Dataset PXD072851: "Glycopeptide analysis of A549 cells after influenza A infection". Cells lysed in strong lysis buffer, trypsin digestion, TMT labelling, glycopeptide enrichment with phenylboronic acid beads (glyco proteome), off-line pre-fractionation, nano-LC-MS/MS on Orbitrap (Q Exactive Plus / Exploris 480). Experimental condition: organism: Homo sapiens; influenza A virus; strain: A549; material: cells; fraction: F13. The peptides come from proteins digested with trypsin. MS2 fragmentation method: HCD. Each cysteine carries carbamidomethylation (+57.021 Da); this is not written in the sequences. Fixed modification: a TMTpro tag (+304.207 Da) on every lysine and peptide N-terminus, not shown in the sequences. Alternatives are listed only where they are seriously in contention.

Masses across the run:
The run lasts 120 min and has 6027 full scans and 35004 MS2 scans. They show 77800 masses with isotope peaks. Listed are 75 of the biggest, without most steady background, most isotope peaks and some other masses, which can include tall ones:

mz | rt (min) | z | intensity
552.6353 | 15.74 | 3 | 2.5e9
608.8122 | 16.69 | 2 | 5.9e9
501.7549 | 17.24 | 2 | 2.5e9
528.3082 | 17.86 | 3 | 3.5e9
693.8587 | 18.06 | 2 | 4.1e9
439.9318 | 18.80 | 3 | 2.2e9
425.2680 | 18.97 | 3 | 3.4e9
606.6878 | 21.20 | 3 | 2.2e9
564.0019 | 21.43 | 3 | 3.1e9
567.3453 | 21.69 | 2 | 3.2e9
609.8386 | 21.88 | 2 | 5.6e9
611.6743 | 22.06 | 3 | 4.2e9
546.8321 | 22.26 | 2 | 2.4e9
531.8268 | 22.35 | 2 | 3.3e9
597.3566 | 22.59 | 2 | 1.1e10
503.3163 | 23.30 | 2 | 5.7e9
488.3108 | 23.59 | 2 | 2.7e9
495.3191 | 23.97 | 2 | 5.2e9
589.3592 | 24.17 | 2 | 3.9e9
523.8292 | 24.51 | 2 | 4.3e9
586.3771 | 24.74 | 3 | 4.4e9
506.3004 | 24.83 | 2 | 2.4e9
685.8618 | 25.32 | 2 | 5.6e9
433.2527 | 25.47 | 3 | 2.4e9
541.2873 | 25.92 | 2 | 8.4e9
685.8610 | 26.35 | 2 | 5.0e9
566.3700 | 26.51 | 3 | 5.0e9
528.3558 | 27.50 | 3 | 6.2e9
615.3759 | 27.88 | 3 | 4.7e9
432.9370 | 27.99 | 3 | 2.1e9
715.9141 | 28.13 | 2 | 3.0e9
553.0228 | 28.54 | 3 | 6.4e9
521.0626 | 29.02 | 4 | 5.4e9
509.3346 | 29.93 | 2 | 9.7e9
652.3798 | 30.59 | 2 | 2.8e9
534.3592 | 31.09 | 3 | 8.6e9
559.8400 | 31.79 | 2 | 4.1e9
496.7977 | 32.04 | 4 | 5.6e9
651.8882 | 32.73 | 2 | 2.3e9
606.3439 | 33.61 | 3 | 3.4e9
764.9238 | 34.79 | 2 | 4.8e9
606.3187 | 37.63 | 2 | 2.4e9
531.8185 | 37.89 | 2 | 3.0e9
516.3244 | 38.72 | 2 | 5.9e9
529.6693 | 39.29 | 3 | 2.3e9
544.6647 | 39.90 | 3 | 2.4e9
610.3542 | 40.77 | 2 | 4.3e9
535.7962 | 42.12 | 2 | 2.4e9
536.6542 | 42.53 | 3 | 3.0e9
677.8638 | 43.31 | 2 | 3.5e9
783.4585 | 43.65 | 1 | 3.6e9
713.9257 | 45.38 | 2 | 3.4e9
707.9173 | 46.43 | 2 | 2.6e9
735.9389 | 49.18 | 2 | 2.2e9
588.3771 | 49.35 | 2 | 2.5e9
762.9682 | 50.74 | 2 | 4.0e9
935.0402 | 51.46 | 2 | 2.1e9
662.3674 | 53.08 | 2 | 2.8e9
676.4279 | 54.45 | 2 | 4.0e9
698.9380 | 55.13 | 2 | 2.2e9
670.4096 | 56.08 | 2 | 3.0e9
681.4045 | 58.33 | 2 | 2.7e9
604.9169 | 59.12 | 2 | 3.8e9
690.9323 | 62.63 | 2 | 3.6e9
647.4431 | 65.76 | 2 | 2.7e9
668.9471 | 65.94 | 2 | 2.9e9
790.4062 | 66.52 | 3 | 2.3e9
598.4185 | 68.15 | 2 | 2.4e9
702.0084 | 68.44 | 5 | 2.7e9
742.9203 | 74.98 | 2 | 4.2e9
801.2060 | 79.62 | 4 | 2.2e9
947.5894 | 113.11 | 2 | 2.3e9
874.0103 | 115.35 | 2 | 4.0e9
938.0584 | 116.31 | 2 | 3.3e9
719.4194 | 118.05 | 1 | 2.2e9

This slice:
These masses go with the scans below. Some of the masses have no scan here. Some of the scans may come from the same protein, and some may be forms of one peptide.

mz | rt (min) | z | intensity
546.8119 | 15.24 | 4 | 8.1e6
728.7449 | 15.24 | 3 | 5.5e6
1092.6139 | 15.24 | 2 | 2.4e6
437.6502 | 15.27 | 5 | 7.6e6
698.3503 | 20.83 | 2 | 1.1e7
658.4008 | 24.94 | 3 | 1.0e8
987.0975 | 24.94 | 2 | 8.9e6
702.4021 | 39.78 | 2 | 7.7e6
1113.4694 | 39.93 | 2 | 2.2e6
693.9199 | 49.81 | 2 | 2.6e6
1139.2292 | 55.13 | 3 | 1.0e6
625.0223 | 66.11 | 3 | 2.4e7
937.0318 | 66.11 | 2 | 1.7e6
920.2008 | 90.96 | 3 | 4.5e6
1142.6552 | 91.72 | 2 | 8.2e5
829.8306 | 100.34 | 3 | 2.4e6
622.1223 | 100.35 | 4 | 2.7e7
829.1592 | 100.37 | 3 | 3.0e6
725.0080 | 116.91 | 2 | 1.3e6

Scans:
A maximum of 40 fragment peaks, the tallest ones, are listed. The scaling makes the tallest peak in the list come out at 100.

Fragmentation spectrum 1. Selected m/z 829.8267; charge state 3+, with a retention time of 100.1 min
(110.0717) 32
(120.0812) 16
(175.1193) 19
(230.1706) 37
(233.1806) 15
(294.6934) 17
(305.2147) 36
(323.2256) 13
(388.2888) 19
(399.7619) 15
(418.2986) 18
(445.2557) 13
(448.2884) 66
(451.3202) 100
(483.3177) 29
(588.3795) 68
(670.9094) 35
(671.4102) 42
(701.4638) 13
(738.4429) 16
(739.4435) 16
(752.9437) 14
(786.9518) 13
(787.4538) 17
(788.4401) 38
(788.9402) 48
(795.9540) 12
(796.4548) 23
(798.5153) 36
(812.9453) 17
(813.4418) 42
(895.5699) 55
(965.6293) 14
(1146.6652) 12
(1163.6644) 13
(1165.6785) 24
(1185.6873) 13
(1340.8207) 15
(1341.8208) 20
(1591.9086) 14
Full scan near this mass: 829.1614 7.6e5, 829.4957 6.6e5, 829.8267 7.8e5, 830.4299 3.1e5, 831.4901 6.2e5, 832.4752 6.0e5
Suggested sequence: LKDLFDYSPPLHK with an M+2 precursor
Estimated confidence: 99%
Other candidates: -
Protein: Bcl-2-associated transcription factor 1 (BCLAF1, Q9NYF8)
Assigned peaks: 451.3202 (y1) | 588.3795 (y2) | 294.6934 (y2^2) | 701.4638 (y3) | 798.5153 (y4) | 399.7619 (y4^2) | 895.5699 (y5) | 448.2884 (y5^2) | 418.2986 (b1) | 965.6293 (b3) | 483.3177 (b3^2) | 670.9094 (b6^2) | 795.9540 (b8^2) | 786.9518 (b8-H2O^2) | 445.2557 (PPLH internal) | 110.0717 (imm. H) | 120.0812 (imm. F) | 305.2147 (cleaved tag) | 671.4102 (b6^2+i) | 787.4538 (b8-H2O^2+i) | 796.4548 (b8^2+i)

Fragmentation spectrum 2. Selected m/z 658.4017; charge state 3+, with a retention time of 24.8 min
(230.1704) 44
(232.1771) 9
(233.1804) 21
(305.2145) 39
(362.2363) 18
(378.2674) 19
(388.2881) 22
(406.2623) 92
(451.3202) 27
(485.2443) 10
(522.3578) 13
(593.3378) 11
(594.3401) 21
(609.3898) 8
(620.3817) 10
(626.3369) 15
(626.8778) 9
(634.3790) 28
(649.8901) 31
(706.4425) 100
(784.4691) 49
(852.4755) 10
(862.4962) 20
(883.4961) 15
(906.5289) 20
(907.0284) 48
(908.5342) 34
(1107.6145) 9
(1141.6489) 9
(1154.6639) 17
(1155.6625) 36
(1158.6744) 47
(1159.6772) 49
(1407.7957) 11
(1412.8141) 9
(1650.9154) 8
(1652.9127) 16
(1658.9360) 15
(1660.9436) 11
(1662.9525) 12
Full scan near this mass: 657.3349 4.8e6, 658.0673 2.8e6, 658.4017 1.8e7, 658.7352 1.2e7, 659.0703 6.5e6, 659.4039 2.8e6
Suggested sequence: TPTSSGKPSAK
Estimated confidence: 99%
Other candidates: -
Protein: DNA topoisomerase 2-beta (TOP2B, Q02880)
Assigned peaks: 451.3202 (y1) | 522.3578 (y2) | 609.3898 (y3) | 706.4425 (y4) | 784.4691 (y10^2) | 406.2623 (b1) | 634.3790 (b7^2) | 378.2674 (a1) | 862.4962 (PTSSGK internal) | 305.2145 (cleaved tag)

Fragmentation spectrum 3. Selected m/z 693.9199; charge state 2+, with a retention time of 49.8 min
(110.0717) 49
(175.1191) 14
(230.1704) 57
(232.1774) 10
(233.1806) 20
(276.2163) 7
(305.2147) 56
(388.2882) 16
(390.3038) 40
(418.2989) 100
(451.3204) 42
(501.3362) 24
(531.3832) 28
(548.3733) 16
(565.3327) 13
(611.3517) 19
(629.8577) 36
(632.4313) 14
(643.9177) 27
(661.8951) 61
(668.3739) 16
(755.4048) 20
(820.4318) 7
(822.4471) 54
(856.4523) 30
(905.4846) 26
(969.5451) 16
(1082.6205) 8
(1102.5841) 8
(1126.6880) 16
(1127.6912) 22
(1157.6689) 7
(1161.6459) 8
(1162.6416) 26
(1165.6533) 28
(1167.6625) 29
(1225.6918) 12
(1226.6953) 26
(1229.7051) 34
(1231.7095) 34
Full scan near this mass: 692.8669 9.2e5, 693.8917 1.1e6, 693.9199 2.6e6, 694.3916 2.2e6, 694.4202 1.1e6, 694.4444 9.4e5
Suggested sequence: LITSGCK
Estimated confidence: 99%
Other candidates: -
Protein: Transforming acidic coiled-coil-containing protein 1 (TACC1, O75410)
Assigned peaks: 451.3204 (y1) | 611.3517 (y2) | 668.3739 (y3) | 755.4048 (y4) | 856.4523 (y5) | 969.5451 (y6) | 418.2989 (b1) | 531.3832 (b2) | 632.4313 (b3) | 390.3038 (a1) | 305.2147 (cleaved tag)

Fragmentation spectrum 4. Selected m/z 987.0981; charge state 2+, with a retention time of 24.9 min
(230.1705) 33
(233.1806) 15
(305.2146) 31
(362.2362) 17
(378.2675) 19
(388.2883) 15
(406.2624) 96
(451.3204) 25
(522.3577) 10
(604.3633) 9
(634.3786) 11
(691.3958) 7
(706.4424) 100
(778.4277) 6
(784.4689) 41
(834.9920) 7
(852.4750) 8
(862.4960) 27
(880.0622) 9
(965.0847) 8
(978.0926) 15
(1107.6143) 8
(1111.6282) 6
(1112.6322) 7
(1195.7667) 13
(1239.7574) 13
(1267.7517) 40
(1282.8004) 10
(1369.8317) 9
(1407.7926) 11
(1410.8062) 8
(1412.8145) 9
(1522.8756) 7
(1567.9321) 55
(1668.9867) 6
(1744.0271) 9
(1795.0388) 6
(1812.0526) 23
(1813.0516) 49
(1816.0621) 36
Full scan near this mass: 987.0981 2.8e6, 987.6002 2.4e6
Same neutral mass as scan 2, in a different charge state and at about the same time. Recurring here: that scan's b1, b7^2, y1, y2, y4 and y10^2.
Suggested sequence: TPTSSGKPSAK
Estimated confidence: 99%
Other candidates: -
Protein: DNA topoisomerase 2-beta (TOP2B, Q02880)
Assigned peaks: 451.3204 (y1) | 522.3577 (y2) | 706.4424 (y4) | 1195.7667 (y6) | 1282.8004 (y7) | 1369.8317 (y8) | 1567.9321 (y10) | 784.4689 (y10^2) | 406.2624 (b1) | 604.3633 (b3) | 691.3958 (b4) | 778.4277 (b5) | 1267.7517 (b7) | 634.3786 (b7^2) | 1522.8756 (b10) | 378.2675 (a1) | 1239.7574 (a7) | 978.0926 (prec-H2O^2) | 862.4960 (PTSSGK internal) | 305.2146 (cleaved tag)

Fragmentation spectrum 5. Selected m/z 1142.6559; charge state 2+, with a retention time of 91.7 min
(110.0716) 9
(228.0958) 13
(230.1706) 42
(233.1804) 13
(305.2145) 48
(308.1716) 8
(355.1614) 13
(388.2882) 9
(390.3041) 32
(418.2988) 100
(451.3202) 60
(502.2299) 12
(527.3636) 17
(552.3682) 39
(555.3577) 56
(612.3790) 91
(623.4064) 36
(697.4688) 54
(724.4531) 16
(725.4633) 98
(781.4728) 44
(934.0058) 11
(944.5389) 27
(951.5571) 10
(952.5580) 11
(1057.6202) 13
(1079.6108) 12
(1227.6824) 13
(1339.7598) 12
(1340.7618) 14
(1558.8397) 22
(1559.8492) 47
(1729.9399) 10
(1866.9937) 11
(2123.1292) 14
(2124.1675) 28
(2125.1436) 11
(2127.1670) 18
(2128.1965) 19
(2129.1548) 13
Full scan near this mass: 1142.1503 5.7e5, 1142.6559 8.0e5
Suggested sequence: LHGLPEQFLYGTATK with an M+1 precursor
Estimated confidence: 85%
Other candidates: LHGLPEQ[Deamidated]FLYGTATK, 15%
The extra dalton could be deamidation or an isotope peak.
Protein: DNA topoisomerase 2-beta (TOP2B, Q02880)
Assigned peaks (top candidate): 451.3202 (y1) | 552.3682 (y2) | 623.4064 (y3) | 724.4531 (y4) | 781.4728 (y5) | 944.5389 (y6) | 1057.6202 (y7) | 1558.8397 (y11) | 418.2988 (b1) | 555.3577 (b2) | 612.3790 (b3) | 725.4633 (b4) | 951.5571 (b6) | 1079.6108 (b7) | 1339.7598 (b9) | 1559.8492 (b11) | 390.3041 (a1) | 527.3636 (a2) | 697.4688 (a4) | 308.1716 (HGL internal) | 355.1614 (PEQ internal) | 502.2299 (PEQF internal) | 110.0716 (imm. H) | 305.2145 (cleaved tag) | 952.5580 (b6+i) | 1340.7618 (b9+i)

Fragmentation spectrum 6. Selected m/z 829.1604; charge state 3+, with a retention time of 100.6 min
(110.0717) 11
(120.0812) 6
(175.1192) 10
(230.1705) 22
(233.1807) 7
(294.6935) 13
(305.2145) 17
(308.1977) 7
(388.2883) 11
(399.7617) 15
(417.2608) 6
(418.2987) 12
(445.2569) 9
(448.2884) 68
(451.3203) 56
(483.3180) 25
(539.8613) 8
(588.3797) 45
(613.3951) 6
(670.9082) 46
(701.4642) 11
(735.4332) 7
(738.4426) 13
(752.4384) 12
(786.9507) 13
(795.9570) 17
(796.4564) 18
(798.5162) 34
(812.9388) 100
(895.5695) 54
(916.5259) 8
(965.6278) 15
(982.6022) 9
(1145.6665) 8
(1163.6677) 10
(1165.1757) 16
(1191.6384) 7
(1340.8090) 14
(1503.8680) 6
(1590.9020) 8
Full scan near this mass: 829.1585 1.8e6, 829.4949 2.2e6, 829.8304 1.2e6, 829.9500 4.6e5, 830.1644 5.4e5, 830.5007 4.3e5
Suggested sequence: LKDLFDYSPPLHK
Estimated confidence: 99%
Other candidates: -
Protein: Bcl-2-associated transcription factor 1 (BCLAF1, Q9NYF8)
Assigned peaks: 451.3203 (y1) | 588.3797 (y2) | 294.6935 (y2^2) | 701.4642 (y3) | 798.5162 (y4) | 399.7617 (y4^2) | 895.5695 (y5) | 448.2884 (y5^2) | 982.6022 (y6) | 1145.6665 (y7) | 418.2987 (b1) | 965.6278 (b3) | 483.3180 (b3^2) | 539.8613 (b4^2) | 613.3951 (b5^2) | 1340.8090 (b6) | 670.9082 (b6^2) | 1503.8680 (b7) | 752.4384 (b7^2) | 1590.9020 (b8) | 795.9570 (b8^2) | 786.9507 (b8-H2O^2) | 308.1977 (PPL internal) | 445.2569 (PPLH internal) | 110.0717 (imm. H) | 120.0812 (imm. F) | 305.2145 (cleaved tag) | 796.4564 (b8^2+i)

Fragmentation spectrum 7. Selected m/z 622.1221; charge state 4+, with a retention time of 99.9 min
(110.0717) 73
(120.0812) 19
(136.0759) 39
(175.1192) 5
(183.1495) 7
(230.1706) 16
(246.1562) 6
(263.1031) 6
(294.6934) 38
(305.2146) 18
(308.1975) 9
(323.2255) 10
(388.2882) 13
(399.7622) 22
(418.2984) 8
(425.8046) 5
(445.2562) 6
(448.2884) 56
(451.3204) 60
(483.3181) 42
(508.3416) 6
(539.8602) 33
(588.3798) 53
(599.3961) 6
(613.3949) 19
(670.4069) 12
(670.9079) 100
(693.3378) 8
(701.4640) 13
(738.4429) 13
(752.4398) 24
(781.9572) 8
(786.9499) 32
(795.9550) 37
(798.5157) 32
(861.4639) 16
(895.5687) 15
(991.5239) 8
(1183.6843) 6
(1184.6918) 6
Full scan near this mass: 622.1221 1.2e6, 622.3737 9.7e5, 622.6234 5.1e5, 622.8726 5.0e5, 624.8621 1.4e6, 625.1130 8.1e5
The same neutral mass as scan 6, at another charge. Shared peaks include that scan's y1, y2, y2^2, y3, y4, y4^2, y5 and y5^2.
Suggested sequence: LKDLFDYSPPLHK
Estimated confidence: 99%
Other candidates: -
Protein: Bcl-2-associated transcription factor 1 (BCLAF1, Q9NYF8)
Assigned peaks: 451.3204 (y1) | 588.3798 (y2) | 294.6934 (y2^2) | 701.4640 (y3) | 798.5157 (y4) | 399.7622 (y4^2) | 895.5687 (y5) | 448.2884 (y5^2) | 418.2984 (b1) | 425.8046 (b2^2) | 483.3181 (b3^2) | 539.8602 (b4^2) | 613.3949 (b5^2) | 670.9079 (b6^2) | 752.4398 (b7^2) | 795.9550 (b8^2) | 786.9499 (b8-H2O^2) | 263.1031 (FD internal) | 308.1975 (PPL internal) | 445.2562 (PPLH internal) | 110.0717 (imm. H) | 120.0812 (imm. F) | 136.0759 (imm. Y) | 305.2146 (cleaved tag)

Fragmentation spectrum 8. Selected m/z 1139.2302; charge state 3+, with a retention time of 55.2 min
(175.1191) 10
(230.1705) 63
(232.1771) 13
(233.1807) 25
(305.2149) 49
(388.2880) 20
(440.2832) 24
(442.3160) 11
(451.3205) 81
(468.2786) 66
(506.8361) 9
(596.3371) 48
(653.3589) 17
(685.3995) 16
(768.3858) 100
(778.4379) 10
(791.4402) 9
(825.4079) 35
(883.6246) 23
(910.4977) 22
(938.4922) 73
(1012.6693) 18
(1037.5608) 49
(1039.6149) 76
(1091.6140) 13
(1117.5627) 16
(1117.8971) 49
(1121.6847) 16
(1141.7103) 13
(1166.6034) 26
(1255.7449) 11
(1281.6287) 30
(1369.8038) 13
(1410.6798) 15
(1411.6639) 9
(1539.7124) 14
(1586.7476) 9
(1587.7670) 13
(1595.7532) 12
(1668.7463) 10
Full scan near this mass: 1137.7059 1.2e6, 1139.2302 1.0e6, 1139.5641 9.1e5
Suggested sequence: YQGDGIVEDEEETM[Oxidation]ENNEEKK with an M+1 precursor
Estimated confidence: 99%
Other candidates: -
Protein: Bcl-2-associated transcription factor 1 (BCLAF1, Q9NYF8)
Assigned peaks: 451.3205 (y1) | 883.6246 (y2) | 442.3160 (y2^2) | 1012.6693 (y3) | 506.8361 (y3^2) | 1141.7103 (y4) | 1255.7449 (y5) | 1369.8038 (y6) | 685.3995 (y6^2) | 468.2786 (b1) | 596.3371 (b2) | 653.3589 (b3) | 768.3858 (b4) | 825.4079 (b5) | 938.4922 (b6) | 1037.5608 (b7) | 1166.6034 (b8) | 1281.6287 (b9) | 1410.6798 (b10) | 1539.7124 (b11) | 1668.7463 (b12) | 440.2832 (a1) | 910.4977 (a6) | 1117.5627 (prec-CH4SO^3) | 305.2149 (cleaved tag) | 1117.8971 (prec-CH4SO^3+i)

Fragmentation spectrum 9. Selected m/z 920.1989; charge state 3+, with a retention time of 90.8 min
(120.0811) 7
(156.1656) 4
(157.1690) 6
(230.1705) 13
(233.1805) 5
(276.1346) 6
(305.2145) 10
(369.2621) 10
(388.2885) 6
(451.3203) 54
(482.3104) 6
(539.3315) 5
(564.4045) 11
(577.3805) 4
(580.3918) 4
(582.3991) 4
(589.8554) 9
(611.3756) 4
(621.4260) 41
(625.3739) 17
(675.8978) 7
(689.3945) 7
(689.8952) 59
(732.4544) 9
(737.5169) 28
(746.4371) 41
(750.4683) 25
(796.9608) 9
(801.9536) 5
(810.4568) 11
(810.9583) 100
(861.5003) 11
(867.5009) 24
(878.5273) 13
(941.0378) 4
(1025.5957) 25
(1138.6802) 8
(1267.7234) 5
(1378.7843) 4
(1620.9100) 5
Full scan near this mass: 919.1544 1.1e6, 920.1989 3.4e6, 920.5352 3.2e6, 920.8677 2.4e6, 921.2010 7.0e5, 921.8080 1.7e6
Suggested sequence: KPENTAELEIFQEGIK
Estimated confidence: 99%
Other candidates: -
Protein: HEAT repeat-containing protein 5A (HEATR5A, Q86XA9)
Assigned peaks: 451.3203 (y1) | 564.4045 (y2) | 621.4260 (y3) | 750.4683 (y4) | 878.5273 (y5) | 1025.5957 (y6) | 1138.6802 (y7) | 1267.7234 (y8) | 737.5169 (b1) | 369.2621 (b1^2) | 482.3104 (b3^2) | 539.3315 (b4^2) | 589.8554 (b5^2) | 625.3739 (b6^2) | 1378.7843 (b7) | 689.8952 (b7^2) | 746.4371 (b8^2) | 1620.9100 (b9) | 810.9583 (b9^2) | 867.5009 (b10^2) | 941.0378 (b11^2) | 732.4544 (y4-H2O) | 861.5003 (y5-NH3) | 801.9536 (b9-H2O^2) | 276.1346 (FQ internal) | 120.0811 (imm. F) | 305.2145 (cleaved tag)

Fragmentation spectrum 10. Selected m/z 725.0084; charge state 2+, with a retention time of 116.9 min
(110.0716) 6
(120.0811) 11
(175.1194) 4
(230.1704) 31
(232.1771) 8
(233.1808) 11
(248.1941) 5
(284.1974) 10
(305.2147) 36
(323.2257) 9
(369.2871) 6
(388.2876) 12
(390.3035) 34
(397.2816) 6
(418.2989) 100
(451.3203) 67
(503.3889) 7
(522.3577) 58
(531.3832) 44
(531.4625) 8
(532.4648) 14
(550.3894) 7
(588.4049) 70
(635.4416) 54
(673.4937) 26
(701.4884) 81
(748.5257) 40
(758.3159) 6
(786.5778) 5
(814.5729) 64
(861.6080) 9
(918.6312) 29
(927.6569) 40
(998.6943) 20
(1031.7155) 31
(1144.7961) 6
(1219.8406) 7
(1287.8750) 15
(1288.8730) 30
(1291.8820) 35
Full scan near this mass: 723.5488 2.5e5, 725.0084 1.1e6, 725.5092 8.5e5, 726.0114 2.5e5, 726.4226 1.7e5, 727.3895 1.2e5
Suggested sequence: LLGIILAK
Estimated confidence: 99%
Other candidates: -
Protein: HEAT repeat-containing protein 5A (HEATR5A, Q86XA9)
Assigned peaks: 451.3203 (y1) | 522.3577 (y2) | 635.4416 (y3) | 748.5257 (y4) | 861.6080 (y5) | 918.6312 (y6) | 1031.7155 (y7) | 418.2989 (b1) | 531.3832 (b2) | 588.4049 (b3) | 701.4884 (b4) | 814.5729 (b5) | 927.6569 (b6) | 998.6943 (b7) | 390.3035 (a1) | 503.3889 (a2) | 673.4937 (a4) | 786.5778 (a5) | 284.1974 (LGI internal) | 397.2816 (LGII internal) | 305.2147 (cleaved tag)

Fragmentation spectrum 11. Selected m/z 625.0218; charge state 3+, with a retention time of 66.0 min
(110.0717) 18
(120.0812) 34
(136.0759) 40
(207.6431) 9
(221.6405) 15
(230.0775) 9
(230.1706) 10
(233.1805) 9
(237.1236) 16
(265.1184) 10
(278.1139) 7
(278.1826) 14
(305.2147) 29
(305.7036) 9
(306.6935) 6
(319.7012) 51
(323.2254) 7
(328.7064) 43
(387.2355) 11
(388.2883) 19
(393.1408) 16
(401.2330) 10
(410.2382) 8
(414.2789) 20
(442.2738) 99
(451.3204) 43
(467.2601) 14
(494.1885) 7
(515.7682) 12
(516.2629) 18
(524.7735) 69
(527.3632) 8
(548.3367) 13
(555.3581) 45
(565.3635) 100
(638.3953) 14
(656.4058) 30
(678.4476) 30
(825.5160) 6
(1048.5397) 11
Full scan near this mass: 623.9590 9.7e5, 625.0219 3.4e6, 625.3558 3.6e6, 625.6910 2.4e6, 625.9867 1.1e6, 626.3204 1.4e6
Suggested sequence: HLTYNDFINK
Estimated confidence: 99%
Other candidates: -
Protein: DNA topoisomerase 2-beta (TOP2B, Q02880)
Assigned peaks: 451.3204 (y1) | 565.3635 (y2) | 678.4476 (y3) | 825.5160 (y4) | 442.2738 (b1) | 221.6405 (b1^2) | 555.3581 (b2) | 278.1826 (b2^2) | 656.4058 (b3) | 328.7064 (b3^2) | 410.2382 (b4^2) | 467.2601 (b5^2) | 1048.5397 (b6) | 524.7735 (b6^2) | 548.3367 (y2-NH3) | 638.3953 (b3-H2O) | 319.7012 (b3-H2O^2) | 401.2330 (b4-H2O^2) | 515.7682 (b6-H2O^2) | 516.2629 (b6-NH3^2) | 414.2789 (a1) | 527.3632 (a2) | 230.0775 (ND internal) | 237.1236 (TY-CO internal) | 265.1184 (TY internal) | 278.1139 (YN internal) | 393.1408 (YND internal) | 494.1885 (TYND internal) | 110.0717 (imm. H) | 120.0812 (imm. F) | 136.0759 (imm. Y) | 305.2147 (cleaved tag)

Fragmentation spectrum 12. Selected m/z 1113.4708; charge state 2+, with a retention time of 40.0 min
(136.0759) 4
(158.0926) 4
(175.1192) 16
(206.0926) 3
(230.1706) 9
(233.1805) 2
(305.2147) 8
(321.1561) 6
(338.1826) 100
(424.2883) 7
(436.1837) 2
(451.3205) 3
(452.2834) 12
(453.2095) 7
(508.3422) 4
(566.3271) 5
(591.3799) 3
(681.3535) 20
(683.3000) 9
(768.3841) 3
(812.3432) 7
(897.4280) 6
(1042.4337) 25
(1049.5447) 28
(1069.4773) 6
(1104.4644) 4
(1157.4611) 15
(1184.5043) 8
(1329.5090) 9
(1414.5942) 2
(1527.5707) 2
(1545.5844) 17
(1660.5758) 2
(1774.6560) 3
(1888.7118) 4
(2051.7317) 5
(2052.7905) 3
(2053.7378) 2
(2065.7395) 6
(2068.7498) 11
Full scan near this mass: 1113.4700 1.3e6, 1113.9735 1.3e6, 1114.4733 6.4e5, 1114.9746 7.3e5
Suggested sequence: FNDSEGDDTEETEDYR
Estimated confidence: 99%
Other candidates: -
Protein: Bcl-2-associated transcription factor 1 (BCLAF1, Q9NYF8)
Assigned peaks: 175.1192 (y1) | 338.1826 (y2) | 453.2095 (y3) | 683.3000 (y5) | 812.3432 (y6) | 1042.4337 (y8) | 1157.4611 (y9) | 1329.5090 (y11) | 1545.5844 (y13) | 1774.6560 (y15) | 452.2834 (b1) | 566.3271 (b2) | 681.3535 (b3) | 768.3841 (b4) | 897.4280 (b5) | 1069.4773 (b7) | 1184.5043 (b8) | 1414.5942 (b10) | 158.0926 (y1-NH3) | 321.1561 (y2-NH3) | 436.1837 (y3-NH3) | 1527.5707 (y13-H2O) | 424.2883 (a1) | 1104.4644 (prec-H2O^2) | 136.0759 (imm. Y) | 305.2147 (cleaved tag)

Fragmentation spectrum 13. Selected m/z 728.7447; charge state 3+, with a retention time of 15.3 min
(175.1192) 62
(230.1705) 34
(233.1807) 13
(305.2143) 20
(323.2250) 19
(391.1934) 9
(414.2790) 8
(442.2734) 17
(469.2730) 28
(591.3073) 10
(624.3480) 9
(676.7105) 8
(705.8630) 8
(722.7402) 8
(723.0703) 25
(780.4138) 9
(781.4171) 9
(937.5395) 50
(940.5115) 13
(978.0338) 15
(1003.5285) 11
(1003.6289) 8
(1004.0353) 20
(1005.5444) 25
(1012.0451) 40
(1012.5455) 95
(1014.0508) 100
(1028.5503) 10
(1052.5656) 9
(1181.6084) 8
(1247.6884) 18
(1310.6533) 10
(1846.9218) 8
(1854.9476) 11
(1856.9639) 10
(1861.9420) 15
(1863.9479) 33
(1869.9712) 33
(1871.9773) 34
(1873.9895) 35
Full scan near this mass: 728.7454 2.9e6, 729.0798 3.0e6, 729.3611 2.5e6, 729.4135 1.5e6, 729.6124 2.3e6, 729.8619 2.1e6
Suggested sequence: HKEEDKNSER
Estimated confidence: 99%
Other candidates: -
Protein: Bcl-2-associated transcription factor 1 (BCLAF1, Q9NYF8)
Assigned peaks: 175.1192 (y1) | 391.1934 (y3) | 937.5395 (y5) | 469.2730 (y5^2) | 1052.5656 (y6) | 1181.6084 (y7) | 591.3073 (y7^2) | 1310.6533 (y8) | 442.2734 (b1) | 1247.6884 (b5) | 624.3480 (b5^2) | 414.2790 (a1) | 722.7402 (prec-H2O^3) | 723.0703 (prec-NH3^3) | 305.2143 (cleaved tag)

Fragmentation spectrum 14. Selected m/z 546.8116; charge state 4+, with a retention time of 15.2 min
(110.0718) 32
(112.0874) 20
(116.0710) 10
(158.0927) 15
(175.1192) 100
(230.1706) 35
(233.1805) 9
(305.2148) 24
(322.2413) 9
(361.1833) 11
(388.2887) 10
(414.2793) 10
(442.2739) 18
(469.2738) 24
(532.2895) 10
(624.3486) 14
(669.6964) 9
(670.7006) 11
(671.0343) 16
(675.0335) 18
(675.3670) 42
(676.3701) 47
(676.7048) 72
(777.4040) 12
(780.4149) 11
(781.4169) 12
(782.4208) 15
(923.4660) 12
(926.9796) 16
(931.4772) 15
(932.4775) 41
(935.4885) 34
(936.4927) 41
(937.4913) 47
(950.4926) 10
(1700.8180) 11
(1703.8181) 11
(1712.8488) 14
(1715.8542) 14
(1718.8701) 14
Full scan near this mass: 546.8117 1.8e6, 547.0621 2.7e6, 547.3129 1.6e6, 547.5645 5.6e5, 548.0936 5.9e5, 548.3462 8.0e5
The same neutral mass as scan 13, at another charge and at about the same time. Recurring here: that scan's b1, b5^2, y1 and y5^2.
Suggested sequence: HKEEDKNSER
Estimated confidence: 90%
Other candidates: -
Protein: Bcl-2-associated transcription factor 1 (BCLAF1, Q9NYF8)
Assigned peaks: 175.1192 (y1) | 469.2738 (y5^2) | 442.2739 (b1) | 624.3486 (b5^2) | 158.0927 (y1-NH3) | 414.2793 (a1) | 110.0718 (imm. H) | 112.0874 (imm. R-NH3) | 305.2148 (cleaved tag)

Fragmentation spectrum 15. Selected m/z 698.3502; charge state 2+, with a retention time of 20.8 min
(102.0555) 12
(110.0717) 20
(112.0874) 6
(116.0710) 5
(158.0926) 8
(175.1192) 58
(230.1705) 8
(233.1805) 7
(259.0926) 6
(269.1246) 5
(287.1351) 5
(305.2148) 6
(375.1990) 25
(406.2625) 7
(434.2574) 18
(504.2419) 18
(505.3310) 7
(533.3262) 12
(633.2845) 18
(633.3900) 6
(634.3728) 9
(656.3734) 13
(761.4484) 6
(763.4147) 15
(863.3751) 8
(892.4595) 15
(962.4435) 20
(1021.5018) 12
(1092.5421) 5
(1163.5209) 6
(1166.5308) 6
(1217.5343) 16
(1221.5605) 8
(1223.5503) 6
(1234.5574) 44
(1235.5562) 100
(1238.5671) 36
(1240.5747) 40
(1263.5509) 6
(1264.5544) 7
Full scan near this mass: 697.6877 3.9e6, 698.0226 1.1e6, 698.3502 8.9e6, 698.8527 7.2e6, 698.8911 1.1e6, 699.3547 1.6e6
Suggested sequence: EVTEEEAER
Estimated confidence: 99%
Other candidates: -
Protein: Centrosomal protein of 131 kDa (CEP131, Q9UPN4)
Assigned peaks: 175.1192 (y1) | 375.1990 (y3) | 504.2419 (y4) | 633.2845 (y5) | 863.3751 (y7) | 962.4435 (y8) | 434.2574 (b1) | 533.3262 (b2) | 634.3728 (b3) | 763.4147 (b4) | 892.4595 (b5) | 1021.5018 (b6) | 1092.5421 (b7) | 158.0926 (y1-NH3) | 287.1351 (y2-NH3) | 406.2625 (a1) | 505.3310 (a2) | 259.0926 (EE internal) | 102.0555 (imm. E) | 112.0874 (imm. R-NH3) | 305.2148 (cleaved tag)

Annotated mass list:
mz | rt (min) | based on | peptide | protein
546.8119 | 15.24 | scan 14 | HKEEDKNSER | BCLAF1
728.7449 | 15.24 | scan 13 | HKEEDKNSER | BCLAF1
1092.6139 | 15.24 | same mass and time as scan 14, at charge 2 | HKEEDKNSER | BCLAF1
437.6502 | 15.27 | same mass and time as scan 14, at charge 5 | HKEEDKNSER | BCLAF1
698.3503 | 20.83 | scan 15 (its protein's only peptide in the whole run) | EVTEEEAER | CEP131 (rests on one peptide)
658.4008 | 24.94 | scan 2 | TPTSSGKPSAK | TOP2B
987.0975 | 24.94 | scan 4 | TPTSSGKPSAK | TOP2B
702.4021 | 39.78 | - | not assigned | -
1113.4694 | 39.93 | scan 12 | FNDSEGDDTEETEDYR | BCLAF1
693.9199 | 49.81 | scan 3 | LITSGCK | TACC1
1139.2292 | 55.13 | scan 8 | YQGDGIVEDEEETM[Oxidation]ENNEEKK with an M+1 precursor | BCLAF1
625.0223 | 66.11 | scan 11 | HLTYNDFINK | TOP2B
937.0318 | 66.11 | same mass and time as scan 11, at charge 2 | HLTYNDFINK | TOP2B
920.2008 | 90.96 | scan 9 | KPENTAELEIFQEGIK | HEATR5A
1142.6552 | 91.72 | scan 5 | LHGLPEQFLYGTATK with an M+1 precursor | TOP2B
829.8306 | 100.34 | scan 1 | LKDLFDYSPPLHK with an M+2 precursor | BCLAF1
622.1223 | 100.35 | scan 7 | LKDLFDYSPPLHK | BCLAF1
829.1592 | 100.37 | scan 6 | LKDLFDYSPPLHK | BCLAF1
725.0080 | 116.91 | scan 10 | LLGIILAK | HEATR5A

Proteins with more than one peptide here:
- Scans 1, 6, 7, 8, 12, 13 and 14: 4 peptides of Bcl-2-associated transcription factor 1 (BCLAF1, Q9NYF8). These scans cover residues 394-409, 478-487, 505-517 and 892-912 of its 920 residues.
- Scans 2, 4, 5 and 11: 3 peptides of DNA topoisomerase 2-beta (TOP2B, Q02880). These scans cover residues 698-722 and 1317-1327 of its 1626 residues.
- Scans 9 and 10: 2 peptides of HEAT repeat-containing protein 5A (HEATR5A, Q86XA9). These scans cover residues 235-242 and 1910-1925 of its 2040 residues.